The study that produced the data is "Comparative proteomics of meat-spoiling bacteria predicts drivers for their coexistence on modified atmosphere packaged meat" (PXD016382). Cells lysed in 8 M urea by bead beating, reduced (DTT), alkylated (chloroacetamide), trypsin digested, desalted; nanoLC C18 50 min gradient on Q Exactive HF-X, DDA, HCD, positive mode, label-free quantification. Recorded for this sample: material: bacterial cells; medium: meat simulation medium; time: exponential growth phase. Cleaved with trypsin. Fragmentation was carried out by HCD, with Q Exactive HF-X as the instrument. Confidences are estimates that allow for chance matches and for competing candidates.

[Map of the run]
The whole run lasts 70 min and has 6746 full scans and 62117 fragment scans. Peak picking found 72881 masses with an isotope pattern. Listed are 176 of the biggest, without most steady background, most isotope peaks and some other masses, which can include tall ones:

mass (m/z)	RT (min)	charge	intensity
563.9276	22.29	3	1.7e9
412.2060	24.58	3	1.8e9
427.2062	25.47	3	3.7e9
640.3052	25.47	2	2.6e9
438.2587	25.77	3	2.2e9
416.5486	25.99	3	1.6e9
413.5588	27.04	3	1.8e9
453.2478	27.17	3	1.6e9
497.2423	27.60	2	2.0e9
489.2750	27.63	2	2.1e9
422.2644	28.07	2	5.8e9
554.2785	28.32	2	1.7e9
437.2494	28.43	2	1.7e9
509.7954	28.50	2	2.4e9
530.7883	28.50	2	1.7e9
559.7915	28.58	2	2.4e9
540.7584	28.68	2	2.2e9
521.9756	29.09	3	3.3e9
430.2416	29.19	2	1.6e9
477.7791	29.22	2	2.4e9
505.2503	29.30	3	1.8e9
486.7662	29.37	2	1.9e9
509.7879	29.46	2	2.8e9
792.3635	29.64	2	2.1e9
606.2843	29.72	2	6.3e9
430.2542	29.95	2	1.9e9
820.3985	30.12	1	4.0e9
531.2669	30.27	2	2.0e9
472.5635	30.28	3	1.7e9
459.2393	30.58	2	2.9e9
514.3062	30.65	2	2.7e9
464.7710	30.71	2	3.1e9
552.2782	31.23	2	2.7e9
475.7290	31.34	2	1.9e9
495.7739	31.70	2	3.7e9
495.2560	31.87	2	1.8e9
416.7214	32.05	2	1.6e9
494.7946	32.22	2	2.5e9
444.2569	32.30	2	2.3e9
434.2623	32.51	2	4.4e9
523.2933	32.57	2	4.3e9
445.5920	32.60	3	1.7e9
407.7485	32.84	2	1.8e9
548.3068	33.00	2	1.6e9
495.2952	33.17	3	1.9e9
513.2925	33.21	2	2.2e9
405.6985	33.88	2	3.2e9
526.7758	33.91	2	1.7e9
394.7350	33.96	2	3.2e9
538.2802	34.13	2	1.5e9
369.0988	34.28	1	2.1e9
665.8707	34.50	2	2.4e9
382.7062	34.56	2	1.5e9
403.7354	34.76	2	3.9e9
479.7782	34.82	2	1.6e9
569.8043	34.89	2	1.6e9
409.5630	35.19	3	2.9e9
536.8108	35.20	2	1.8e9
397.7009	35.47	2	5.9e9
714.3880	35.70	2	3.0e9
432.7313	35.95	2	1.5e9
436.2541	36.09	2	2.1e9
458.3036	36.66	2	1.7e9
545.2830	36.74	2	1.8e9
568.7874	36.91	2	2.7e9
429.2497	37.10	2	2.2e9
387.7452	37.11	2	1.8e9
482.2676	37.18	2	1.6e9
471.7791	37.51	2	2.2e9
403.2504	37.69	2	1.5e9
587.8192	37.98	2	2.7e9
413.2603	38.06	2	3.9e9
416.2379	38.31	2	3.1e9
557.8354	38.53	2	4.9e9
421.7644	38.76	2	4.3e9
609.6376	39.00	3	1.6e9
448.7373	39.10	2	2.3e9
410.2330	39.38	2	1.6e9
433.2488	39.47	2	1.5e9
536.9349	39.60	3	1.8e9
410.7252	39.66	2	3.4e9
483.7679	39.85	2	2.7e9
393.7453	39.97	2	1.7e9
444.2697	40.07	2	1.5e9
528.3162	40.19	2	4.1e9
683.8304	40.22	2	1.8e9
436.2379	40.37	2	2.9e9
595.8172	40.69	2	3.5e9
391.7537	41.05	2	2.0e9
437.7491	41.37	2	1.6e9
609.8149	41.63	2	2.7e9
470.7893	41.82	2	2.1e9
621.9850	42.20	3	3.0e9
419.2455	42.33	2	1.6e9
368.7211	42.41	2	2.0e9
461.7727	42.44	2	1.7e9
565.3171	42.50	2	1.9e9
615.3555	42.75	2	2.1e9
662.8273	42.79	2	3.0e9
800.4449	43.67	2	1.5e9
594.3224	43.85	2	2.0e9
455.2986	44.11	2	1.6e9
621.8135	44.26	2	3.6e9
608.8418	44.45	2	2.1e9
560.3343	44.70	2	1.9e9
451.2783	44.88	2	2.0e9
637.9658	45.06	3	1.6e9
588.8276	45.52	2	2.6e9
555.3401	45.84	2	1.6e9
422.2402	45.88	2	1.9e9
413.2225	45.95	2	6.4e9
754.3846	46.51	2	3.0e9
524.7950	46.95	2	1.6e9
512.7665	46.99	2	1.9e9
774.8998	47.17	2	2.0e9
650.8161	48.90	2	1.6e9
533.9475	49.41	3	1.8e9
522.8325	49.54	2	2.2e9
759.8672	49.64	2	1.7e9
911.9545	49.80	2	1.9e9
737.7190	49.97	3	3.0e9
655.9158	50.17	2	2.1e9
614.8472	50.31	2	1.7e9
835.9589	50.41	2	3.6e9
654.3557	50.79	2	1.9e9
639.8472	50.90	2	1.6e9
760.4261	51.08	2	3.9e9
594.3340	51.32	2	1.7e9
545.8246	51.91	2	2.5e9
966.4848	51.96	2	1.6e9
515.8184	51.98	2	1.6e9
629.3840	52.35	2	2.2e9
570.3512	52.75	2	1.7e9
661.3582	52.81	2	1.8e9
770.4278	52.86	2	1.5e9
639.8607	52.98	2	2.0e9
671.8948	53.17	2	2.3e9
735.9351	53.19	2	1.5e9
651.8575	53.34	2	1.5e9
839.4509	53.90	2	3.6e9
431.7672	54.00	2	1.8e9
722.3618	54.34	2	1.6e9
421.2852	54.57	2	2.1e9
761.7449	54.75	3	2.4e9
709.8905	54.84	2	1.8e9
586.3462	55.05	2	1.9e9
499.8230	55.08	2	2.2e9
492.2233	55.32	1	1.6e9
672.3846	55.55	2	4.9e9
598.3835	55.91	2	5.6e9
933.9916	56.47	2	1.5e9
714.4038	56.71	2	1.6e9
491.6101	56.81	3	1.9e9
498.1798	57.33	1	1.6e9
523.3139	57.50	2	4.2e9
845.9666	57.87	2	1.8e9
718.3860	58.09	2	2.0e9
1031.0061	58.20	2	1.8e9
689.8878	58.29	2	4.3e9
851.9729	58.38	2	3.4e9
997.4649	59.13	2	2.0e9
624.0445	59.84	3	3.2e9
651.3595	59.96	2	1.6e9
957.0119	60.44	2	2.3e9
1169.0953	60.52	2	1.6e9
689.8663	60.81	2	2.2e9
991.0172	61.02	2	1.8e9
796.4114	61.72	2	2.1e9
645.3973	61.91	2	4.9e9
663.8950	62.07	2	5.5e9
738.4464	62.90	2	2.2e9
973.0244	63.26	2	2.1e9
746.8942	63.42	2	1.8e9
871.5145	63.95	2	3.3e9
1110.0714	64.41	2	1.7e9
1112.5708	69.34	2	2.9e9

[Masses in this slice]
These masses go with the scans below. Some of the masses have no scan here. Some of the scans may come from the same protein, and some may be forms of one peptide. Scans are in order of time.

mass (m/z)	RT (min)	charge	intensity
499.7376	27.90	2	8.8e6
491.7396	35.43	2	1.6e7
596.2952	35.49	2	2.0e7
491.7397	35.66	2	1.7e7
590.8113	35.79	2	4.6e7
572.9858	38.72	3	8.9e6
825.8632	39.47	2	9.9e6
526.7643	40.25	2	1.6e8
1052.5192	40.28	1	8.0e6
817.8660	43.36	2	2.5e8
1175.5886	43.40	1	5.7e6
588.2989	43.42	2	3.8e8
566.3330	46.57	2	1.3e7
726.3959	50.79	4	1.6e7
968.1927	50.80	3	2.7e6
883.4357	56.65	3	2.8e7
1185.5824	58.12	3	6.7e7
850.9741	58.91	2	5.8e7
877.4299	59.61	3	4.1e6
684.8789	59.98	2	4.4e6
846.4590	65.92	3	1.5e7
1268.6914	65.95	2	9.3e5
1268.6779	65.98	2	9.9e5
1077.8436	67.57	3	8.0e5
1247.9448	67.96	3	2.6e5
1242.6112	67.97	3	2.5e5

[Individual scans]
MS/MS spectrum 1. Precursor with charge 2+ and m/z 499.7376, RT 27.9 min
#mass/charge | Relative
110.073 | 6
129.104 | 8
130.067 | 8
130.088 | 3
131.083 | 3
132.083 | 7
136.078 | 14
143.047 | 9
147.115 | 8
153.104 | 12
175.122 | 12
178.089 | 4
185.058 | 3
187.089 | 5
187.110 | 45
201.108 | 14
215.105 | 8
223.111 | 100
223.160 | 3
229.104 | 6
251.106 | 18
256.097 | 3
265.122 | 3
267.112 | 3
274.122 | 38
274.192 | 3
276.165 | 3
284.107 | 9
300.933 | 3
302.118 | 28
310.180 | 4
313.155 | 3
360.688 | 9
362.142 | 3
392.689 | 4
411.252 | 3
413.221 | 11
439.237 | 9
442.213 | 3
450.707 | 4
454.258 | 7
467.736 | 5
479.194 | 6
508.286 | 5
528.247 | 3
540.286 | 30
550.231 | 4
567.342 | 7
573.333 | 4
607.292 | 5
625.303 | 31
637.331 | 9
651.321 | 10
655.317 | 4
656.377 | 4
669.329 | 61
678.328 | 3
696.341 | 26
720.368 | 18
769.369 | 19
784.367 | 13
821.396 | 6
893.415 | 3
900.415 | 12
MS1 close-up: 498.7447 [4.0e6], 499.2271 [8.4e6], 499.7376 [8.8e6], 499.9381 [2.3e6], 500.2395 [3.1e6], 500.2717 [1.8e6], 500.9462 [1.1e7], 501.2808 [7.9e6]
Possible peptides:
  DVM(ox)ETM(ox)IK - 90%
Protein: Glycerol kinase (glpK, A0A2R8A1Z2)
Fragment ions:
129.104,y(1)-H2O
130.088,y(1)-NH3
147.115,y(1)
187.110,a(2)
215.105,b(2)
360.688,y(6)-CH4SO^2
362.142,b(3)
392.689,y(6)^2
467.736,prec-CH4SO^2
508.286,y(4)
573.333,y(5)-CH4SO
637.331,y(5)
720.368,y(6)-CH4SO
784.367,y(6)
Probably co-isolated: DWAPDHEK (2+, m/z 499.23): b(2) 302.118, y(3) 413.221, y(4) 528.247, y(5) 625.303, y(6) 696.341

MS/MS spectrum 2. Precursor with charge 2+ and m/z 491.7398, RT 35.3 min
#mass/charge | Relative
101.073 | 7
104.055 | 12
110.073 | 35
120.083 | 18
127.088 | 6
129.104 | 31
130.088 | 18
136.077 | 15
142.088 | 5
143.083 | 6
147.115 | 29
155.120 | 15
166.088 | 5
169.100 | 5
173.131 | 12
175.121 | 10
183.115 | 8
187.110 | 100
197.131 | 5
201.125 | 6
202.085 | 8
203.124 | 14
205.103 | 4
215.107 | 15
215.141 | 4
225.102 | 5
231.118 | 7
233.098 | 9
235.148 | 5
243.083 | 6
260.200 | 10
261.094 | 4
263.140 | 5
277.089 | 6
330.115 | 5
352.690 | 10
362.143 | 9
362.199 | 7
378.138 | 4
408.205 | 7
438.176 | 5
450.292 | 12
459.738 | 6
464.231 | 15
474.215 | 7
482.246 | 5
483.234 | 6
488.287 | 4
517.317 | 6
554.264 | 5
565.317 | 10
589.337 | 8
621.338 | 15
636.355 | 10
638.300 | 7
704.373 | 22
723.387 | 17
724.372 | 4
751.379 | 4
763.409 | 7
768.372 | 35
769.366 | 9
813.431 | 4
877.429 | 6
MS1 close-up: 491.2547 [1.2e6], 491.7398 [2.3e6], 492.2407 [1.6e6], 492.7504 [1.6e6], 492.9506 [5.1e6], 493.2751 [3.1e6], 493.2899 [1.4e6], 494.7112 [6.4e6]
Against scan 1, the neutral mass is about 16.00 Da lighter. The peaks in common include that scan's b(2), b(3) and y(1). Shifted by that mass: scan 1's y(5) to 621.338, y(6) to 768.372.
Possible peptides:
  DVM(ox)ETMIK - 95%
Protein: Glycerol kinase (glpK, A0A2R8A1Z2)
Fragment ions:
104.055,imm. M
129.104,y(1)-H2O
130.088,y(1)-NH3
147.115,y(1)
187.110,a(2)
215.107,b(2)
260.200,y(2)
362.143,b(3)
378.138,M(ox)ET internal
459.738,prec-CH4SO^2
621.338,y(5)
704.373,y(6)-CH4SO
768.372,y(6)

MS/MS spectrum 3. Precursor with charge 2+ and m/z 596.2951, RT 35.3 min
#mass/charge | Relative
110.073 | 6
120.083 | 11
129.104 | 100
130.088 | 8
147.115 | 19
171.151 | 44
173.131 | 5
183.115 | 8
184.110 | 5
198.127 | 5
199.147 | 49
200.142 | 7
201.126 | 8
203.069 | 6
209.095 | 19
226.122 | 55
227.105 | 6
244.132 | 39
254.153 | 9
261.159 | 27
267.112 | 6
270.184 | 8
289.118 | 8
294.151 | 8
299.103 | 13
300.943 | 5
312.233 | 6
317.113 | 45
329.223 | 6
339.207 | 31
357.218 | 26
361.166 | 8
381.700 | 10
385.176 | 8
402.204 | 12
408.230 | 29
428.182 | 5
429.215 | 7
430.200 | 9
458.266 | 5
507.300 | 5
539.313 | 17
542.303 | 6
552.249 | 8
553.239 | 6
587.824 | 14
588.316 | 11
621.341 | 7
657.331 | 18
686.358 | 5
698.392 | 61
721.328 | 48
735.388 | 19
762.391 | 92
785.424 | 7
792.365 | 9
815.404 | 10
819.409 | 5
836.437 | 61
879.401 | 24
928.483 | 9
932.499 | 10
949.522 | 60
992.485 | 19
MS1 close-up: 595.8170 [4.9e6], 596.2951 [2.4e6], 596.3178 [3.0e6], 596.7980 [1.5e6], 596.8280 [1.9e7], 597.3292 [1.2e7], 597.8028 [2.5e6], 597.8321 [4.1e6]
Possible peptides:
  DSNIPITEM(ox)R - 90%
Protein: Glycerol kinase (glpK, A0A2R8A1Z2)
Fragment ions:
203.069,b(2)
289.118,a(3)
299.103,b(3)-H2O
317.113,b(3)
381.700,y(6)^2
402.204,a(4)
430.200,b(4)
552.249,y(4)
698.392,y(6)-CH4SO
762.391,y(6)
Probably co-isolated: DKLTNNVFNK (2+, m/z 596.83): y(1) 147.115, b(2) 244.132, y(2) 261.159, b(3) 357.218, y(3) 408.230, b(4) 458.266, y(4) 507.300, y(5) 621.341, b(6) 686.358, y(6) 735.388, b(7) 785.424, y(7) 836.437, b(8) 932.499, y(8) 949.522

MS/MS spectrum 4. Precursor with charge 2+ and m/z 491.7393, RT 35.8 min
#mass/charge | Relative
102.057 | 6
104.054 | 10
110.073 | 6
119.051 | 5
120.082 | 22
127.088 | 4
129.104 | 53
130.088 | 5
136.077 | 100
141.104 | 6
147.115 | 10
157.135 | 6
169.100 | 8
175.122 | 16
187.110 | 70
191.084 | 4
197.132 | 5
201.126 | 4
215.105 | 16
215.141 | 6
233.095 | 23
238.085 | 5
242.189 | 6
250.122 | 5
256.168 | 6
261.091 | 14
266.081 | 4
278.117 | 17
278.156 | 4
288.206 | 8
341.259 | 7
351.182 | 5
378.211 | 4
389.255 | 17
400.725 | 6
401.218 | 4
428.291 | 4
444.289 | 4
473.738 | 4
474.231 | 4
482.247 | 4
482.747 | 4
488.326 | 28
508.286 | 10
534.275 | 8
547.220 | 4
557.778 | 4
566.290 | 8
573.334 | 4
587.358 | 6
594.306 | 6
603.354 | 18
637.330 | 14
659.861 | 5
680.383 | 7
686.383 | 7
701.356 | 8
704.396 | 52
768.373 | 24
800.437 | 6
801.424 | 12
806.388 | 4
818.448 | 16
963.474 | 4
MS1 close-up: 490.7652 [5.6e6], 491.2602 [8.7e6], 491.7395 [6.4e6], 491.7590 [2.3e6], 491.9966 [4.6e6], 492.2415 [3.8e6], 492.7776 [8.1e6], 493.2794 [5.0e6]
The same precursor as scan 2 and at about the same time. A modification may sit on another residue here, which would move the fragments between the two sites. Recurring here: scan 2's b(2), y(1) and y(6).
Possible peptides:
  DVMETM(ox)IK - 99%
Protein: Glycerol kinase (glpK, A0A2R8A1Z2)
Fragment ions:
102.057,imm. E
104.054,imm. M
129.104,y(1)-H2O
130.088,y(1)-NH3
147.115,y(1)
187.110,a(2)
215.105,b(2)
242.189,y(2)-H2O
444.289,y(4)-CH4SO
508.286,y(4)
573.334,y(5)-CH4SO
637.330,y(5)
768.373,y(6)
Probably co-isolated: YNTDVTLR (2+, m/z 491.26): y(1) 175.122, b(2) 278.117, y(2) 288.206, y(3) 389.255, y(4) 488.326, y(5) 603.354, y(7) 818.448

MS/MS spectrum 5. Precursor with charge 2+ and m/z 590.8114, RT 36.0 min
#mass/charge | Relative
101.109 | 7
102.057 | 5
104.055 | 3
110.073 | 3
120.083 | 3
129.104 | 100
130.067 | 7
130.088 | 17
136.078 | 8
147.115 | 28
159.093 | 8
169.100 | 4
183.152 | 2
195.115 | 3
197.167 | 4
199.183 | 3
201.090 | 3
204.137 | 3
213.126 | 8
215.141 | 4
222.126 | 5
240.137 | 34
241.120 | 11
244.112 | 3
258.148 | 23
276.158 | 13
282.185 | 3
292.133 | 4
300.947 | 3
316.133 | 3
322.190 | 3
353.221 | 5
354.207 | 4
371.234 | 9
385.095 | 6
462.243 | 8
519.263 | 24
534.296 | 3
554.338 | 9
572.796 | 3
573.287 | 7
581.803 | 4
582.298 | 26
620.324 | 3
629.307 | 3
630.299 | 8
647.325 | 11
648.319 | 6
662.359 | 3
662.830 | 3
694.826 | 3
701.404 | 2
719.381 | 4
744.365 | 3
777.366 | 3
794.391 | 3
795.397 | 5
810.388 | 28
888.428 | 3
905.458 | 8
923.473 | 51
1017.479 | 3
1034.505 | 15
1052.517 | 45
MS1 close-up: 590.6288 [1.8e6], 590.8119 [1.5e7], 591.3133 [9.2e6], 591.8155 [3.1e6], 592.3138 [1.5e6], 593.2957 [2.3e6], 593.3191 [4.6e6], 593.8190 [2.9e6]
Possible peptides:
  KELYQGWEK - 99%
Protein: Glycerol kinase (glpK, A0A2R8A1Z2)
Fragment ions:
101.109,a(1)
102.057,imm. E
129.104,y(1)-H2O
130.088,y(1)-NH3
136.078,imm. Y
147.115,y(1)
159.093,imm. W
240.137,b(2)-H2O
241.120,b(2)-NH3
244.112,GW internal
258.148,b(2)
276.158,y(2)
292.133,YQ internal
316.133,WE internal
353.221,b(3)-H2O
354.207,b(3)-NH3
371.234,b(3)
462.243,y(3)
519.263,y(4)
534.296,b(4)
581.803,prec-H2O^2
582.298,prec-NH3^2
629.307,y(5)-H2O
630.299,y(5)-NH3
647.325,y(5)
662.359,b(5)
719.381,b(6)
810.388,y(6)
888.428,b(7)-NH3
905.458,b(7)
923.473,y(7)
1017.479,b(8)-NH3
1034.505,b(8)
1052.517,y(8)

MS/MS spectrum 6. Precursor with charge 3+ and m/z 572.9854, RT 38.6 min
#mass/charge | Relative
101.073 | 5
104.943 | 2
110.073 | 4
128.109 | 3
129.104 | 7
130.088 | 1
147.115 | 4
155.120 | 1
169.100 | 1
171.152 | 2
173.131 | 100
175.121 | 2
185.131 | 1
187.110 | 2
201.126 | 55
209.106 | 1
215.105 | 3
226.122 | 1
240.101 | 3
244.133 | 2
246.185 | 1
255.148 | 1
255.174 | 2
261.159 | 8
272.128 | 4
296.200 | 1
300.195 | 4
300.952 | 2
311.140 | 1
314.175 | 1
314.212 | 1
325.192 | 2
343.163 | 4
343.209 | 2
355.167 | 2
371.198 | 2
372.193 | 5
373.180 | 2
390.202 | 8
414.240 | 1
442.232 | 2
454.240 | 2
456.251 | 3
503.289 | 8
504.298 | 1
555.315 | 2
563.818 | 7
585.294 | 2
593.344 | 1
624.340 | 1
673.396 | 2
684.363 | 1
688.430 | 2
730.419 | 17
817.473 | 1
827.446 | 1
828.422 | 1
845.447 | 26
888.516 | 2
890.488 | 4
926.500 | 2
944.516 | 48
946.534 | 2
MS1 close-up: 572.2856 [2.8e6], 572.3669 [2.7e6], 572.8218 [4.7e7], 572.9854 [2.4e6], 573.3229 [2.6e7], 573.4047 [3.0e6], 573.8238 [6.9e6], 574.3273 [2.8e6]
Possible peptides:
  HAVITAPHPSPLSAYR - 55%
  something else - 45%
Protein: Uracil-DNA glycosylase (ung, A0AAW8R5V3), if the peptide is right
Fragment ions:
110.073,imm. H
175.121,y(1)
209.106,b(2)
414.240,b(8)^2
504.298,b(5)-H2O
593.344,b(6)
827.446,b(8)
890.488,y(8)
Probably co-isolated: TVVDGVAIENK (2+, m/z 572.82): y(1) 147.115, b(2) 201.126, y(2) 261.159, b(3) 300.195, y(3) 390.202, y(4) 503.289, y(6) 673.396, y(7) 730.419, y(8) 845.447, y(9) 944.516

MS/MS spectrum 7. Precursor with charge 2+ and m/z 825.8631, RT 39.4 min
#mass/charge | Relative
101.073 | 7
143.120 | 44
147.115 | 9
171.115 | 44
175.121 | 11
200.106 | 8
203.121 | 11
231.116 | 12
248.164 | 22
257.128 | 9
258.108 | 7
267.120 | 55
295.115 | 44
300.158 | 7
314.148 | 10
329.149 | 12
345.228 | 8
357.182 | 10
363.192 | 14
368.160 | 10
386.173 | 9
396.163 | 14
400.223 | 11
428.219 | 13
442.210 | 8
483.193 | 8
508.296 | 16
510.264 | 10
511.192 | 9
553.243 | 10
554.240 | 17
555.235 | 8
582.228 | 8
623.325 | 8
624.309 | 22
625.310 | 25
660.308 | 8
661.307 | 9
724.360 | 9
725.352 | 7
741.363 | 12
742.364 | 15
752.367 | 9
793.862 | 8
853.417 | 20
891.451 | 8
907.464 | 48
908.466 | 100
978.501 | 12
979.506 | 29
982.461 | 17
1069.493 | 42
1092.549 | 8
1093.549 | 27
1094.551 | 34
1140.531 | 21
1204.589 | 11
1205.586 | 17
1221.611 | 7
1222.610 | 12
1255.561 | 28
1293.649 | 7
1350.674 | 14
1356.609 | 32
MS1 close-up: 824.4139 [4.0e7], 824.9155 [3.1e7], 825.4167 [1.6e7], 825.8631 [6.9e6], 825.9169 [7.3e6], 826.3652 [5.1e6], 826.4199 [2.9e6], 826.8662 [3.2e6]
Possible peptides:
  M(ox)FTDASETEDYAVR - 99%
Protein: Glycerol kinase (glpK, A0A2R8A1Z2)
Fragment ions:
175.121,y(1)
231.116,b(2)-CH4SO
267.120,a(2)
295.115,b(2)
345.228,y(3)
396.163,b(3)
508.296,y(4)
511.192,b(4)
582.228,b(5)
623.325,y(5)
752.367,y(6)
793.862,prec-CH4SO^2
853.417,y(7)
982.461,y(8)
1069.493,y(9)
1140.531,y(10)
1255.561,y(11)
1356.609,y(12)
Probably co-isolated: AVEGAQNAPSVNFDTK (2+, m/z 824.41): y(1) 147.115, b(2) 171.115, y(2) 248.164, b(3) 300.158, b(4) 357.182, y(3) 363.192, b(5) 428.219, y(4) 510.264, y(5) 624.309, b(8) 741.363, y(8) 907.464, y(9) 978.501, y(10) 1092.549

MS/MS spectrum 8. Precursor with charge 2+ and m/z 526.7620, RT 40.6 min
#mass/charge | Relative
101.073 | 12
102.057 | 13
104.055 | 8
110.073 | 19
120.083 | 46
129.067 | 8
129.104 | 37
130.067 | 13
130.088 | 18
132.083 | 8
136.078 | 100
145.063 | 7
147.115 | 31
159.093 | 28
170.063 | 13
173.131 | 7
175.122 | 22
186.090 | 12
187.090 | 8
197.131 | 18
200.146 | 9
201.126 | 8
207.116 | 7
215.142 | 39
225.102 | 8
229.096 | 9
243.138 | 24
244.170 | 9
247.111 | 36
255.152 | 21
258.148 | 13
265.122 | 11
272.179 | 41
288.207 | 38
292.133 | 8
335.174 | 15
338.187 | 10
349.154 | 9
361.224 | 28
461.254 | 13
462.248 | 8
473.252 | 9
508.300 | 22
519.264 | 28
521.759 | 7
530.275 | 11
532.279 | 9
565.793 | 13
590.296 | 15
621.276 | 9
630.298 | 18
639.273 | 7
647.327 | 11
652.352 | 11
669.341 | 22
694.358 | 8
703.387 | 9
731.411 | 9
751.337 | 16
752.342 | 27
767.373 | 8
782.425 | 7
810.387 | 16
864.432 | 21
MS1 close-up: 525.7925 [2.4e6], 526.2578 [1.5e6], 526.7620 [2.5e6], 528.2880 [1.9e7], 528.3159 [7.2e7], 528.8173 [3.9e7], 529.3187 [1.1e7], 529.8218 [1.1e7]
Compared with scan 5, the neutral mass is about 128.10 Da lighter. Shared peaks include that scan's y(1), y(4), y(5) and y(6). Moved by the same mass: scan 5's b(3) to 243.138 (b(2) here).
Possible peptides:
  ELYQGWEK - 98%
Protein: Glycerol kinase (glpK, A0A2R8A1Z2)
Fragment ions:
101.073,imm. Q
102.057,a(1)
129.104,y(1)-H2O
130.088,y(1)-NH3
136.078,imm. Y
147.115,y(1)
159.093,imm. W
215.142,a(2)
243.138,b(2)
258.148,y(2)-H2O
349.154,YQG internal
519.264,y(4)
630.298,y(5)-NH3
647.327,y(5)
810.387,y(6)

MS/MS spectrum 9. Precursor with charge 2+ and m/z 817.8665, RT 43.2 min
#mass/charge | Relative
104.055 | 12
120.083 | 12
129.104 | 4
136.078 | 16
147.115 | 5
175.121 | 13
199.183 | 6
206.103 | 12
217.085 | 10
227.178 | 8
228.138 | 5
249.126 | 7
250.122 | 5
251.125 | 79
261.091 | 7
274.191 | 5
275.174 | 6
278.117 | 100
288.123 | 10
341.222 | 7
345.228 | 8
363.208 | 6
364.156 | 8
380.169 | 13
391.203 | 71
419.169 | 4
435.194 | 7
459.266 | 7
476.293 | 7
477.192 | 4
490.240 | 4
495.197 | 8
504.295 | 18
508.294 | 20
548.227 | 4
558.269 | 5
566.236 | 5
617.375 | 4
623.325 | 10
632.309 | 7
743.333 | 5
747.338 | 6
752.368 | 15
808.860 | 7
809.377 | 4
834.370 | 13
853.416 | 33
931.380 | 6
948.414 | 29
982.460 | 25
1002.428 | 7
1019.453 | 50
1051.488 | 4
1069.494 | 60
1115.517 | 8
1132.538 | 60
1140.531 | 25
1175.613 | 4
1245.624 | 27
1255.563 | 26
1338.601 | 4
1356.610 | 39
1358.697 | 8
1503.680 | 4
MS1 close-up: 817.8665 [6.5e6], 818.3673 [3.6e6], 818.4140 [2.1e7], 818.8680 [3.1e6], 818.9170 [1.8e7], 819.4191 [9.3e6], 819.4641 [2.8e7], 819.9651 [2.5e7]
Relative to scan 7, this peptide measures about 15.99 Da lighter. Recurring here: scan 7's y(5), y(6), y(7), y(8), y(9), y(10), y(11) and y(12). Shifted by that mass: that scan's b(3) to 380.169, b(4) to 495.197, b(5) to 566.236.
Possible peptides:
  MFTDASETEDYAVR - 99%
Protein: Glycerol kinase (glpK, A0A2R8A1Z2)
Fragment ions:
104.055,imm. M
120.083,imm. F
136.078,imm. Y
175.121,y(1)
217.085,TD internal
249.126,FT internal
251.125,a(2)
274.191,y(2)
288.123,TDA internal
345.228,y(3)
364.156,FTD internal
380.169,b(3)
435.194,FTDA internal
477.192,b(4)-H2O
495.197,b(4)
508.294,y(4)
548.227,b(5)-H2O
566.236,b(5)
623.325,y(5)
743.333,y(13)-H2O^2
752.368,y(6)
808.860,prec-H2O^2
853.416,y(7)
982.460,y(8)
1051.488,y(9)-H2O
1069.494,y(9)
1140.531,y(10)
1255.563,y(11)
1338.601,y(12)-H2O
1356.610,y(12)
1503.680,y(13)

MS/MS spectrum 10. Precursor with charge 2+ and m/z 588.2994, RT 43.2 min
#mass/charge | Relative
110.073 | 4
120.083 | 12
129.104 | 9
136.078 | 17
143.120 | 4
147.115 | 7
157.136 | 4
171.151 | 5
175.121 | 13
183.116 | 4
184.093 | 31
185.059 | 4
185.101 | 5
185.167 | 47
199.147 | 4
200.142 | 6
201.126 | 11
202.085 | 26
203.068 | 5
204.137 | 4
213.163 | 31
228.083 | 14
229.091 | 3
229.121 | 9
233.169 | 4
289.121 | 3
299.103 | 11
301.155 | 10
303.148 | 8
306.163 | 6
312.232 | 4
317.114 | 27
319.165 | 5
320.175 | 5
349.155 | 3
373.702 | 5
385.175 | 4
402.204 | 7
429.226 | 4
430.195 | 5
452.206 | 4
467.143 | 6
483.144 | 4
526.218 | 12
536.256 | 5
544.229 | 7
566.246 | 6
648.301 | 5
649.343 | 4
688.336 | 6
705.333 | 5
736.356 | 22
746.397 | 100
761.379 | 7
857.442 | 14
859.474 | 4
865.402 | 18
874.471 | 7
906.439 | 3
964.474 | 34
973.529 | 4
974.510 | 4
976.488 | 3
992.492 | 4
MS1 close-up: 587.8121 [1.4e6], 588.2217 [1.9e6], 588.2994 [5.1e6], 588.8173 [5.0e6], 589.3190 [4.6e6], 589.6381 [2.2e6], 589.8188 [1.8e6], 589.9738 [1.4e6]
Against scan 3, the neutral mass is about 15.99 Da lighter. The peaks in common include scan 3's b(2), b(3) and b(4). Moved by the same mass, divided by the ion's charge: scan 3's y(4) to 536.256, y(6) to 746.397, y(6)^2 to 373.702.
Possible peptides:
  DSNIPITEMR - 99%
Protein: Glycerol kinase (glpK, A0A2R8A1Z2)
Fragment ions:
175.121,y(1)
185.059,b(2)-H2O
203.068,b(2)
289.121,a(3)
299.103,b(3)-H2O
306.163,y(2)
317.114,b(3)
373.702,y(6)^2
402.204,a(4)
430.195,b(4)
536.256,y(4)
649.343,y(5)
746.397,y(6)
859.474,y(7)
973.529,y(8)

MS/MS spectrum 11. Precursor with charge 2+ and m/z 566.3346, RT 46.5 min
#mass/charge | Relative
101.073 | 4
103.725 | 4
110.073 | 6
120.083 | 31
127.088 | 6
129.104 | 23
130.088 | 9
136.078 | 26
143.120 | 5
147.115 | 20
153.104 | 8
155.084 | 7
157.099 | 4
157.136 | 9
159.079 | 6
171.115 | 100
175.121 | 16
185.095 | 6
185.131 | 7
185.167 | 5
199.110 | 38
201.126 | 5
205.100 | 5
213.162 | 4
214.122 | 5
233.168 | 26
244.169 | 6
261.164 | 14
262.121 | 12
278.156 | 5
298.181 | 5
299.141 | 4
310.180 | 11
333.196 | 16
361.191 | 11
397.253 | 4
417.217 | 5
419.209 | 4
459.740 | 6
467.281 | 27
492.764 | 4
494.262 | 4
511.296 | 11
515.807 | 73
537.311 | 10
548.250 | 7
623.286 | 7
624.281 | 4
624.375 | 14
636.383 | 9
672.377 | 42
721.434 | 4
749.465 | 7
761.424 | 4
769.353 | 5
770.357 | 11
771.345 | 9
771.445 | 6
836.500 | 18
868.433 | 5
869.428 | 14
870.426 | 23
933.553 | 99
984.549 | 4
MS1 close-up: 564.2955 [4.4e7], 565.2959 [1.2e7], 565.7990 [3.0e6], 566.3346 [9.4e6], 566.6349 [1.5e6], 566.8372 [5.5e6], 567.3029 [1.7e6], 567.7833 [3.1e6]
Possible peptides:
  TPPSLVNIYK - 99%
Protein: Uracil-DNA glycosylase (ung, A0AAW8R5V3)
Fragment ions:
129.104,y(1)-H2O
130.088,y(1)-NH3
136.078,imm. Y
147.115,y(1)
157.099,PS-CO internal
171.115,a(2)
185.095,PS internal
185.167,LV-CO internal
199.110,b(2)
201.126,SL internal
213.162,LV internal
214.122,VN internal
278.156,b(3)-H2O
298.181,PSL internal
310.180,y(2)
397.253,PSLV internal
467.281,y(8)^2
511.296,PSLVN internal
515.807,y(9)^2
537.311,y(4)
636.383,y(5)
749.465,y(6)
836.500,y(7)
933.553,y(8)

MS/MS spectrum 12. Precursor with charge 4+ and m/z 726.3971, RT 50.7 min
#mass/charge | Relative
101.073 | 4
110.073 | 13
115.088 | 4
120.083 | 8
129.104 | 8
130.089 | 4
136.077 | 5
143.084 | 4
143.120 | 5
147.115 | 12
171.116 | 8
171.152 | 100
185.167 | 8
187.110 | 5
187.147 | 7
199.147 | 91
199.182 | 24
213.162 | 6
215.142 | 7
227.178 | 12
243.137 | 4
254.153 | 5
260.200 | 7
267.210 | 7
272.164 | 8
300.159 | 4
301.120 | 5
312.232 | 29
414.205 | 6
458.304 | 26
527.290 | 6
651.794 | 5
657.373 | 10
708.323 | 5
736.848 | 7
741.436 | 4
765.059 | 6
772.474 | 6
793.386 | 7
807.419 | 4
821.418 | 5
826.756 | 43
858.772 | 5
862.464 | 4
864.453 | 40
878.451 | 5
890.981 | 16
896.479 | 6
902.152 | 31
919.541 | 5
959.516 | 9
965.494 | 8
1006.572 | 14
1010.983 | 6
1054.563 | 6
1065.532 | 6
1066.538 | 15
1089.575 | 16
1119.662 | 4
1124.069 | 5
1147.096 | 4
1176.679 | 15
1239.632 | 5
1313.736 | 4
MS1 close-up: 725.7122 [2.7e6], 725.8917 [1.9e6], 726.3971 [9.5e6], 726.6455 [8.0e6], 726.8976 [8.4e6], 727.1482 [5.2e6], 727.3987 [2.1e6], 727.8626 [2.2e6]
Possible peptides:
  VVILGQDPYHGPNQAHGLSFSVQPTIK - 99%
Protein: Uracil-DNA glycosylase (ung, A0AAW8R5V3)
Fragment ions:
101.073,imm. Q
110.073,imm. H
120.083,imm. F
129.104,y(1)-H2O
130.089,y(1)-NH3
136.077,imm. Y
143.120,LG-CO internal
147.115,y(1)
171.116,LG internal
171.152,a(2)
185.167,VI-CO internal
187.110,SV internal
187.147,TI-CO internal
199.147,b(2)
199.182,IL-CO internal
213.162,VI internal
215.142,TI internal
227.178,IL internal
260.200,y(2)
301.120,GQD internal
312.232,b(3)
414.205,LGQD internal
458.304,y(4)
657.373,y(12)^2
765.059,y(21)^3
772.474,y(7)
826.756,y(23)^3
862.464,y(16)^2
864.453,y(24)^3
890.981,y(17)^2
902.152,y(25)^3
919.541,y(8)
959.516,y(18)^2
1006.572,y(9)
1089.575,y(20)^2
1119.662,y(10)
1147.096,y(21)^2
1176.679,y(11)
1239.632,y(23)^2
1313.736,y(12)

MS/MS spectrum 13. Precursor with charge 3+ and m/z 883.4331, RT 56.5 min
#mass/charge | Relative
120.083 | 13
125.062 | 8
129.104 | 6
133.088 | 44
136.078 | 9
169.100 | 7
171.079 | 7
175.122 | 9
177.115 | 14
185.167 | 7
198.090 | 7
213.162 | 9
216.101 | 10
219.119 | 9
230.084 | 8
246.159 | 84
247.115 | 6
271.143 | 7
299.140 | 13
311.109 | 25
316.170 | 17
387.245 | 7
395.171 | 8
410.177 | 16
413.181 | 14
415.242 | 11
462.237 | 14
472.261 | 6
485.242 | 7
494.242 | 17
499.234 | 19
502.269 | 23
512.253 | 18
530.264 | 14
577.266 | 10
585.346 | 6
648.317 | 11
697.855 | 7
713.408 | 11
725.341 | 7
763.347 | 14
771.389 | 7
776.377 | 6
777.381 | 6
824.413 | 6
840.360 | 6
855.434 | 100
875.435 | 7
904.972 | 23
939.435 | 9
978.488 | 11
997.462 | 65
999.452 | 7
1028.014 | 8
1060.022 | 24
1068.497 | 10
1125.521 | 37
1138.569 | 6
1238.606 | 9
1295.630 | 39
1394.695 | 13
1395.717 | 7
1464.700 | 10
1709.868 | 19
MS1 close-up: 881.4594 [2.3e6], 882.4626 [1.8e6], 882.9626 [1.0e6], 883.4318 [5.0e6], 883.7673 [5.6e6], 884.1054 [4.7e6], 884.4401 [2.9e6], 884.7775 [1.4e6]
Possible peptides:
  AGSTGGVYM(ox)VPAFVGLGAPHWDTDAR - 99%
Protein: Glycerol kinase (glpK, A0A2R8A1Z2)
Fragment ions:
120.083,imm. F
136.078,imm. Y
169.100,PA internal
175.122,y(1)
198.090,b(3)-H2O
216.101,b(3)
219.119,M(ox)V-CO internal
246.159,y(2)
247.115,M(ox)V internal
299.140,b(4)-H2O
311.109,YM(ox) internal
316.170,PAF internal
410.177,VYM(ox) internal
413.181,b(6)-H2O
415.242,VPAF internal
462.237,y(4)
472.261,PAFVG internal
499.234,y(8)^2
502.269,a(7)
512.253,b(7)-H2O
530.264,b(7)
577.266,y(5)
585.346,PAFVGL internal
648.317,y(12)^2
697.855,y(13)^2
763.347,y(6)
771.389,y(14)^2
840.360,b(9)
855.434,y(16)^2
875.435,b(10)-CH4SO
904.972,y(17)^2
939.435,b(10)
978.488,y(18)^2
997.462,y(8)
1028.014,y(19)-CH4SO^2
1060.022,y(19)^2
1068.497,y(9)
1125.521,y(10)
1238.606,y(11)
1295.630,y(12)
1394.695,y(13)
1709.868,y(16)

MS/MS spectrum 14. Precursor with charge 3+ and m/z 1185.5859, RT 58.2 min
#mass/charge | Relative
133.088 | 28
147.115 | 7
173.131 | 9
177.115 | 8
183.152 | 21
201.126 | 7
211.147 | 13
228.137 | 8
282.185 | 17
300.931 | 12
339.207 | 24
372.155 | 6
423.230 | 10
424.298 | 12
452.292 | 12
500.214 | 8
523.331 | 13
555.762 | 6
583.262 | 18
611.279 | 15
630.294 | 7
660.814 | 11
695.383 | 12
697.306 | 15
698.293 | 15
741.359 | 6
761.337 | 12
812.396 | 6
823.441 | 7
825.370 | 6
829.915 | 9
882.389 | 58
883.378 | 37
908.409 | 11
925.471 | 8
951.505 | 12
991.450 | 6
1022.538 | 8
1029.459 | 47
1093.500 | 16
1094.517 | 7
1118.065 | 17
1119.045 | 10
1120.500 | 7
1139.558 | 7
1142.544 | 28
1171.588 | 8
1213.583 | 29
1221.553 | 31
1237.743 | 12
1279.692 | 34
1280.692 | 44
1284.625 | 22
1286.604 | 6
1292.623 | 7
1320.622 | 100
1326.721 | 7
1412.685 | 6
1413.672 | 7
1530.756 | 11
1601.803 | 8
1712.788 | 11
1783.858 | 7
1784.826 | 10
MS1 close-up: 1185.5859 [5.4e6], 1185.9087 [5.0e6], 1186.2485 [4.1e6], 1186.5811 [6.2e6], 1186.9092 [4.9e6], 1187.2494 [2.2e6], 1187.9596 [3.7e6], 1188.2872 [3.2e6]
Possible peptides:
  TVEYHMFGQQVPIAGIAGDQQAALFGQNC(cam)FEK - 99%
Protein: Glycerol kinase (glpK, A0A2R8A1Z2)
Fragment ions:
147.115,y(1)
173.131,a(2)
183.152,PI-CO internal
201.126,b(2)
211.147,PI internal
228.137,QV internal
282.185,PIA internal
339.207,PIAG internal
372.155,DQQ internal
423.230,y(3)
452.292,PIAGI internal
523.331,PIAGIA internal
583.262,y(4)
611.279,b(10)^2
630.294,b(5)
660.814,b(11)^2
697.306,y(5)
761.337,b(6)
825.370,y(6)
829.915,b(15)^2
882.389,y(7)
908.409,b(7)
1029.459,y(8)
1093.500,b(9)
1118.065,y(21)^2
1142.544,y(9)
1171.588,b(22)^2
1213.583,y(10)
1221.553,b(10)
1284.625,y(11)
1292.623,a(11)
1320.622,b(11)
1412.685,y(12)
1530.756,b(13)
1601.803,b(14)
1712.788,y(15)

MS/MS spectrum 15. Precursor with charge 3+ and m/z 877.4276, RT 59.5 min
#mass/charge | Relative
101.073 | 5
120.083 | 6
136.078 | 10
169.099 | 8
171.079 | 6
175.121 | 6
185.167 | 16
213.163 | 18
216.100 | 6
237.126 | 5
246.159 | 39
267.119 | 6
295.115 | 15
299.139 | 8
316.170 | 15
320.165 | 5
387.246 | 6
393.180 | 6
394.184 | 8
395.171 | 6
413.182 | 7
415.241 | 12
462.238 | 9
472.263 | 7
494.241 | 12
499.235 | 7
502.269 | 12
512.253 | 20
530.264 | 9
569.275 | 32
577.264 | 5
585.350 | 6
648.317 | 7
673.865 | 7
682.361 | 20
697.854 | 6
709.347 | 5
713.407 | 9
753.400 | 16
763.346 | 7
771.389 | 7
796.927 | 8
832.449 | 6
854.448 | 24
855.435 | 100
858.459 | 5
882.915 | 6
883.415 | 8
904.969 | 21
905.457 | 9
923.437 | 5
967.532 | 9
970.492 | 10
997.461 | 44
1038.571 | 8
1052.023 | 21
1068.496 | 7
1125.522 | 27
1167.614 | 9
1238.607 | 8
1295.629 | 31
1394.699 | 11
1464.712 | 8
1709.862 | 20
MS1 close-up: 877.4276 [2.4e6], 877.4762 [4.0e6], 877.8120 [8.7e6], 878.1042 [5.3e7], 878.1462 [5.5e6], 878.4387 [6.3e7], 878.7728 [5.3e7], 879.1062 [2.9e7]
Relative to scan 13, this peptide measures about 18.02 Da lighter. The peaks in common include that scan's y(12), y(12)^2, y(13), y(13)^2, y(14)^2, y(16), y(16)^2 and y(17)^2. Shifted by that mass: that scan's b(7) to 512.253.
Possible peptides:
  AGST(-h2o)GGVYM(ox)VPAFVGLGAPHWDTDAR - 75%
  AGS(-h2o)TGGVYM(ox)VPAFVGLGAPHWDTDAR - 5%
  something else - 20%
Protein: Glycerol kinase (glpK, A0A2R8A1Z2)
Fragment ions (best match):
101.073,a(2)
120.083,imm. F
136.078,imm. Y
169.099,PA internal
171.079,ST(-h2o) internal
175.121,y(1)
216.100,b(3)
246.159,y(2)
299.139,b(4)
316.170,PAF internal
320.165,GVY internal
395.171,b(6)-H2O
413.182,b(6)
415.241,VPAF internal
462.238,y(4)
472.263,PAFVG internal
494.241,b(7)-H2O
499.235,y(8)^2
512.253,b(7)
577.264,y(5)
585.350,PAFVGL internal
648.317,y(12)^2
697.854,y(13)^2
763.346,y(6)
771.389,y(14)^2
855.435,y(16)^2
904.969,y(17)^2
997.461,y(8)
1068.496,y(9)
1125.522,y(10)
1238.607,y(11)
1295.629,y(12)
1394.699,y(13)
1709.862,y(16)

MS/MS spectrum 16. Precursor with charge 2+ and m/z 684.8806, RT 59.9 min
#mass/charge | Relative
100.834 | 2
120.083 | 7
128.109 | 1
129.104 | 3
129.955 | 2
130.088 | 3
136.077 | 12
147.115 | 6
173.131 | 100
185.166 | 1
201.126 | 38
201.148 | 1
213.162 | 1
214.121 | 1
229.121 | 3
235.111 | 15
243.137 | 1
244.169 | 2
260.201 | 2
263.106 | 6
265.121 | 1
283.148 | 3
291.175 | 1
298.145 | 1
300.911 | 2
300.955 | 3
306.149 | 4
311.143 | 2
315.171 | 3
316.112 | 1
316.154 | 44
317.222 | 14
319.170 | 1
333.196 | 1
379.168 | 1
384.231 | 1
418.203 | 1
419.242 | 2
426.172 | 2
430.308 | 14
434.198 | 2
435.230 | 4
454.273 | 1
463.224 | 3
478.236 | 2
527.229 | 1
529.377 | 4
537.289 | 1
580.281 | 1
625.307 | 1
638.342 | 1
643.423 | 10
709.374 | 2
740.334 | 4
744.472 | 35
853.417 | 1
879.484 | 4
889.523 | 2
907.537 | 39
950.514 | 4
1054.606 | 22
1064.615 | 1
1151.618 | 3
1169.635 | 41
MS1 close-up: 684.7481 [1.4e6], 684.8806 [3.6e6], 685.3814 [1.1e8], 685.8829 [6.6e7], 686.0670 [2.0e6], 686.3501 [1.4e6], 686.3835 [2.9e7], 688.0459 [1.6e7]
Possible peptides:
  AAYLAGLATGFWK - 90%
Protein: Glycerol kinase (glpK, A0A2R8A1Z2)
Fragment ions:
120.083,imm. F
129.104,y(1)-H2O
130.088,y(1)-NH3
136.077,imm. Y
147.115,y(1)
306.149,b(3)
333.196,y(2)
537.289,y(4)
638.342,y(5)
709.374,y(6)
879.484,y(8)
950.514,y(9)

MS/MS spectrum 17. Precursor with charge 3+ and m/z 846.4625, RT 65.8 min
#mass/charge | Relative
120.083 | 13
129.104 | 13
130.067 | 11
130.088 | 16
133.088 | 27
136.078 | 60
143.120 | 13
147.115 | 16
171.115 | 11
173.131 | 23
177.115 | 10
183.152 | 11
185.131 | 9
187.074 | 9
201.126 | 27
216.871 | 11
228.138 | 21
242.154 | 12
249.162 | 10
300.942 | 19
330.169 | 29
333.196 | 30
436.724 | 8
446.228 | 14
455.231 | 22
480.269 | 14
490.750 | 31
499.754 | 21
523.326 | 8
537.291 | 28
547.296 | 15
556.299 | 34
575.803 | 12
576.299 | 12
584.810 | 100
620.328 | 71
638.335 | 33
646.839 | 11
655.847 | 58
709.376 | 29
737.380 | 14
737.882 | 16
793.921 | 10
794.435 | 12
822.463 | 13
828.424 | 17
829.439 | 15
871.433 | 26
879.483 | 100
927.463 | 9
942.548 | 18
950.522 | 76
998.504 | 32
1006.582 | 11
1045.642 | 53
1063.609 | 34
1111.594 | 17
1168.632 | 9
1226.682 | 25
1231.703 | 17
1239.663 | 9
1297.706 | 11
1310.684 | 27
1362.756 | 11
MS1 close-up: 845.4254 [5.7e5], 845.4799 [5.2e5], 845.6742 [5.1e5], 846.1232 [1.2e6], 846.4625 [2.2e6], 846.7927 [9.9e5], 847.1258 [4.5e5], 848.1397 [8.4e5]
Possible peptides:
  RPEVNETTALGAAYLAGLATGFWK isolated at M+1 - 98%
Protein: Glycerol kinase (glpK, A0A2R8A1Z2)
Fragment ions:
120.083,imm. F
129.104,y(1)-H2O
130.088,y(1)-NH3
136.078,imm. Y
143.120,LG-CO internal
147.115,y(1)
171.115,LG internal
185.131,AL internal
242.154,ALG internal
333.196,y(2)
455.231,b(8)-H2O^2
480.269,y(3)
490.750,b(9)-H2O^2
499.754,b(9)^2
537.291,y(4)
547.296,b(10)-H2O^2
556.299,b(10)^2
575.803,b(11)-H2O^2
576.299,b(11)-NH3^2
584.810,b(11)^2
620.328,b(12)^2
638.335,y(5)
646.839,b(13)-H2O^2
655.847,b(13)^2
709.376,y(6)
737.380,b(14)^2
737.882,b(14)^2 13C
793.921,b(15)^2
822.463,y(7)
829.439,b(16)^2
879.483,y(8)
927.463,b(8)
950.522,y(9)
998.504,b(9)
1063.609,y(10)
1111.594,b(10)
1226.682,y(11)
1239.663,b(12)
1297.706,y(12)
1310.684,b(13)

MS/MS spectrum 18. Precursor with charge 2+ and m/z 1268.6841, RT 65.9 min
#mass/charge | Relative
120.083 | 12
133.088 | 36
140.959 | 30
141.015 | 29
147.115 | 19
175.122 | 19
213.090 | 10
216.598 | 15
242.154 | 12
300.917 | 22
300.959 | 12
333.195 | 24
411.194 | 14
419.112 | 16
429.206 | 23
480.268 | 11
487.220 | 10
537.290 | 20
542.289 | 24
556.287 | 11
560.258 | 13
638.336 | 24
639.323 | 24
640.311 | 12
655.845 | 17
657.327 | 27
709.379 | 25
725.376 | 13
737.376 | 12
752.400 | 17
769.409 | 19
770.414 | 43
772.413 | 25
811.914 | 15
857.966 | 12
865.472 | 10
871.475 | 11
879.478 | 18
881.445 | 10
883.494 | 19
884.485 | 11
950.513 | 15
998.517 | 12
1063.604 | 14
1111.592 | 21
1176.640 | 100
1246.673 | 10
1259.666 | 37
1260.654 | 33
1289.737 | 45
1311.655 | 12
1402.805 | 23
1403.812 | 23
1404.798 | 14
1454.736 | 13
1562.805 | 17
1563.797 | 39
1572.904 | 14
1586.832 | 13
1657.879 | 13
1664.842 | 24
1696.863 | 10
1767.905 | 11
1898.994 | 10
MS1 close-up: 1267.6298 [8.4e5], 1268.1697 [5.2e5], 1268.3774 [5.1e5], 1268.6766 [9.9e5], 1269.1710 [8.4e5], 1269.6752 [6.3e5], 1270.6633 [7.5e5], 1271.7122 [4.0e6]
Relative to scan 16, the neutral mass is about 1167.61 Da heavier. The peaks in common include scan 16's y(1), y(2), y(4), y(5), y(6), y(8) and y(9).
Possible peptides:
  RPEVNETTALGAAYLAGLATGFWK - 90%
Protein: Glycerol kinase (glpK, A0A2R8A1Z2)
Fragment ions:
120.083,imm. F
147.115,y(1)
242.154,ALG internal
333.195,y(2)
480.268,y(3)
537.290,y(4)
638.336,y(5)
655.845,b(13)^2
709.379,y(6)
725.376,b(6)
737.376,b(14)^2
857.966,b(17)^2
879.478,y(8)
950.513,y(9)
998.517,b(9)
1063.604,y(10)
1111.592,b(10)
1259.666,prec-H2O^2
1586.832,b(15)
1657.879,b(16)
1696.863,b(17)-H2O
1898.994,b(19)

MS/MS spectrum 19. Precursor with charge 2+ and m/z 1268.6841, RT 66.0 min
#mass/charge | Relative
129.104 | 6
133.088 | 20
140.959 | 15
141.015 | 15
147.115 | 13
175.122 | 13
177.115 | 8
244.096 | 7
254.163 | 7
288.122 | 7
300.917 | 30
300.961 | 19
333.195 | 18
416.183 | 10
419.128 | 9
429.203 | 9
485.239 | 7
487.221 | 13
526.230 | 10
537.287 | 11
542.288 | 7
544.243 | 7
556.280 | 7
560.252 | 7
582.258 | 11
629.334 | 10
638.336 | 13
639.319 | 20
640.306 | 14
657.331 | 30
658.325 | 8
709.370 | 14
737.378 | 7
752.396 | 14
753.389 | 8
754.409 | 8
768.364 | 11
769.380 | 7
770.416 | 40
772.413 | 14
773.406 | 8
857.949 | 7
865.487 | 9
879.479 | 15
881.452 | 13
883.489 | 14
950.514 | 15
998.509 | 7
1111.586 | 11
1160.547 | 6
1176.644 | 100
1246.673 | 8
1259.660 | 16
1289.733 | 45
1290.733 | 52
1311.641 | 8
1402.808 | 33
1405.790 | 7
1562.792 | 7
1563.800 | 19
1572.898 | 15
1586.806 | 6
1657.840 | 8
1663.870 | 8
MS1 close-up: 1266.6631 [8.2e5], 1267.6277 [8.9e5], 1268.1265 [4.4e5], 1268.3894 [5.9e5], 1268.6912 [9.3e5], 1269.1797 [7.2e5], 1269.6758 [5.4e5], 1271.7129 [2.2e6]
Same precursor as scan 18 and at about the same time. Recurring here: that scan's b(17)^2, y(1), y(2), y(4), y(5), y(6), y(8) and y(9).
Possible peptides:
  RPEVNETTALGAAYLAGLATGFWK - 98%
Protein: Glycerol kinase (glpK, A0A2R8A1Z2)
Fragment ions:
129.104,y(1)-H2O
147.115,y(1)
254.163,b(2)
333.195,y(2)
537.287,y(4)
638.336,y(5)
709.370,y(6)
737.378,b(14)^2
857.949,b(17)^2
879.479,y(8)
950.514,y(9)
998.509,b(9)
1111.586,b(10)
1259.660,prec-H2O^2

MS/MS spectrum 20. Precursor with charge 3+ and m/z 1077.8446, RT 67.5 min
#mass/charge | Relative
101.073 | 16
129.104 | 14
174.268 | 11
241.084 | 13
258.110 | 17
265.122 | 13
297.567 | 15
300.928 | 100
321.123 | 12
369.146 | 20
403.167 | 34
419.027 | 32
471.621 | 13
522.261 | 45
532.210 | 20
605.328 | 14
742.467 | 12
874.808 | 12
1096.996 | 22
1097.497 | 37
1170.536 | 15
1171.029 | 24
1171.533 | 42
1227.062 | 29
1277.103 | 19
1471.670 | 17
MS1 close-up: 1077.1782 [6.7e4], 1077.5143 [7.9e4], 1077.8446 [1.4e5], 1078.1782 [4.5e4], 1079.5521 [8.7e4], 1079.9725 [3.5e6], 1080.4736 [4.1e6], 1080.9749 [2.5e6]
Possible peptides:
  EYQEQVIFPEMNHIWEAFEWTPYDK isolated at M+2 - 45%
  EYQEQVIFPEMN(deam)HIWEAFEWTPYDK isolated at M+1 - 15%
  something else - 40%
Protein: Uracil-DNA glycosylase (ung, A0AAW8R5V3), if the peptide is right
Fragment ions (best match):
101.073,imm. Q
129.104,y(1)-H2O
265.122,a(2)
403.167,b(3)-H2O
522.261,y(4)
532.210,b(4)-H2O
1096.996,y(17)^2
1097.497,y(17)^2 13C
1170.536,y(18)^2
1171.029,y(18)^2 13C
1171.533,y(18)^2 13C2
1471.670,y(11)

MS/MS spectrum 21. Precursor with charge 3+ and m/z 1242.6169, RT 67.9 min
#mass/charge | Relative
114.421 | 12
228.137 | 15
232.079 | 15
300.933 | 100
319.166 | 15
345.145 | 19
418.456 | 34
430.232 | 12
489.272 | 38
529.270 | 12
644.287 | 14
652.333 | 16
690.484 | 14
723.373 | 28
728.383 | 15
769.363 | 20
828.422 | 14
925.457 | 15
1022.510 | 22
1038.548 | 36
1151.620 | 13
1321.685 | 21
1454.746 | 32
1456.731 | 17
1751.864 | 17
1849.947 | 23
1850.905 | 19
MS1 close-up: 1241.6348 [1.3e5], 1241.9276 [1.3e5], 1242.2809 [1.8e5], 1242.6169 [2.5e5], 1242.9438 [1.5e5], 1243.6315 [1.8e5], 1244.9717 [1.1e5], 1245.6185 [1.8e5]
Possible peptides:
  NTYGTGC(cam)FILMNTGEEAINSDNGLITTIAYGIDGK isolated at M+2 - 45%
  NTYGTGC(cam)FILMNTGEEAINSDN(deam)GLITTIAYGIDGK isolated at M+1 - 5%
  something else - 50%
Protein: Glycerol kinase (glpK, A0A2R8A1Z2), if the peptide is right
Fragment ions (best match):
319.166,y(3)
489.272,y(5)
652.333,y(6)
723.373,y(7)
1038.548,y(10)
1151.620,y(11)
1751.864,y(17)

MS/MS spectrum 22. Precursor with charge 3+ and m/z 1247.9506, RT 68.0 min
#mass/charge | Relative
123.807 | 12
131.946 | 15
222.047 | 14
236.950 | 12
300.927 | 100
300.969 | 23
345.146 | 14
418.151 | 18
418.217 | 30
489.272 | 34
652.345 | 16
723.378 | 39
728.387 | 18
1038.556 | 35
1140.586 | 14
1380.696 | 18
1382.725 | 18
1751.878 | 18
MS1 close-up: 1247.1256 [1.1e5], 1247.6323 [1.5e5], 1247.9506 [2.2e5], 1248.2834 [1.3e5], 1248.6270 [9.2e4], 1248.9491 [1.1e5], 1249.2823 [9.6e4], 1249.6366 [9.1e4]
Possible peptides:
  NTYGTGC(cam)FILM(ox)NTGEEAINSDNGLITTIAYGIDGK isolated at M+2 - 50%
  something else - 50%
Protein: Glycerol kinase (glpK, A0A2R8A1Z2), if the peptide is right
Fragment ions:
489.272,y(5)
723.378,y(7)
1038.556,y(10)
1751.878,y(17)

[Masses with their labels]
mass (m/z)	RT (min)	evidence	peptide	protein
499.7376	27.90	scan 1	DVM(ox)ETM(ox)IK	glpK
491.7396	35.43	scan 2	DVM(ox)ETMIK	glpK
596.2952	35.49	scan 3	DSNIPITEM(ox)R	glpK
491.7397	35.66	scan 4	DVMETM(ox)IK	glpK
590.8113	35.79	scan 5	KELYQGWEK	glpK
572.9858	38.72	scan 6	HAVITAPHPSPLSAYR (uncertain)	ung, if the peptide is right
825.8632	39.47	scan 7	M(ox)FTDASETEDYAVR	glpK
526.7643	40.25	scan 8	ELYQGWEK	glpK
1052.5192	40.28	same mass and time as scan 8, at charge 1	ELYQGWEK	glpK
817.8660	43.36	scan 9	MFTDASETEDYAVR	glpK
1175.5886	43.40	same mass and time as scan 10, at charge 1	DSNIPITEMR	glpK
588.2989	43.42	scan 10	DSNIPITEMR	glpK
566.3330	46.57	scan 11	TPPSLVNIYK	ung
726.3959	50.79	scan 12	VVILGQDPYHGPNQAHGLSFSVQPTIK	ung
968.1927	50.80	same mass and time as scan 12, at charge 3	VVILGQDPYHGPNQAHGLSFSVQPTIK	ung
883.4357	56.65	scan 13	AGSTGGVYM(ox)VPAFVGLGAPHWDTDAR	glpK
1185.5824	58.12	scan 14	TVEYHMFGQQVPIAGIAGDQQAALFGQNC(cam)FEK	glpK
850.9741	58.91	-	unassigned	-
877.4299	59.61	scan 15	AGST(-h2o)GGVYM(ox)VPAFVGLGAPHWDTDAR (site uncertain)	glpK
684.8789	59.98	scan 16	AAYLAGLATGFWK	glpK
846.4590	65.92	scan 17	RPEVNETTALGAAYLAGLATGFWK isolated at M+1	glpK
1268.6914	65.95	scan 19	RPEVNETTALGAAYLAGLATGFWK	glpK
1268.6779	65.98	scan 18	RPEVNETTALGAAYLAGLATGFWK	glpK
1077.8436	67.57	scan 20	EYQEQVIFPEMNHIWEAFEWTPYDK isolated at M+2 (only a guess)	ung, if the peptide is right
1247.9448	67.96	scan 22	NTYGTGC(cam)FILM(ox)NTGEEAINSDNGLITTIAYGIDGK isolated at M+2 (uncertain)	glpK, if the peptide is right
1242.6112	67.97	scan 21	NTYGTGC(cam)FILMNTGEEAINSDNGLITTIAYGIDGK isolated at M+2 (only a guess)	glpK, if the peptide is right

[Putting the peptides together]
- Scans 1, 2, 3, 4, 5, 7, 8, 9, 10, 13, 14, 15, 16, 17, 18 and 19: 9 peptides of Glycerol kinase (glpK, A0A2R8A1Z2). These scans cover residues 227-258, 322-361, 390-407, 432-455 and 480-488 of its 500 residues. Scans 21 and 22 may belong here too.
- Scans 11 and 12: 2 peptides of Uracil-DNA glycosylase (ung, A0AAW8R5V3). These scans cover residues 59-95 of its 226 residues. Scans 6 and 20 may belong here too.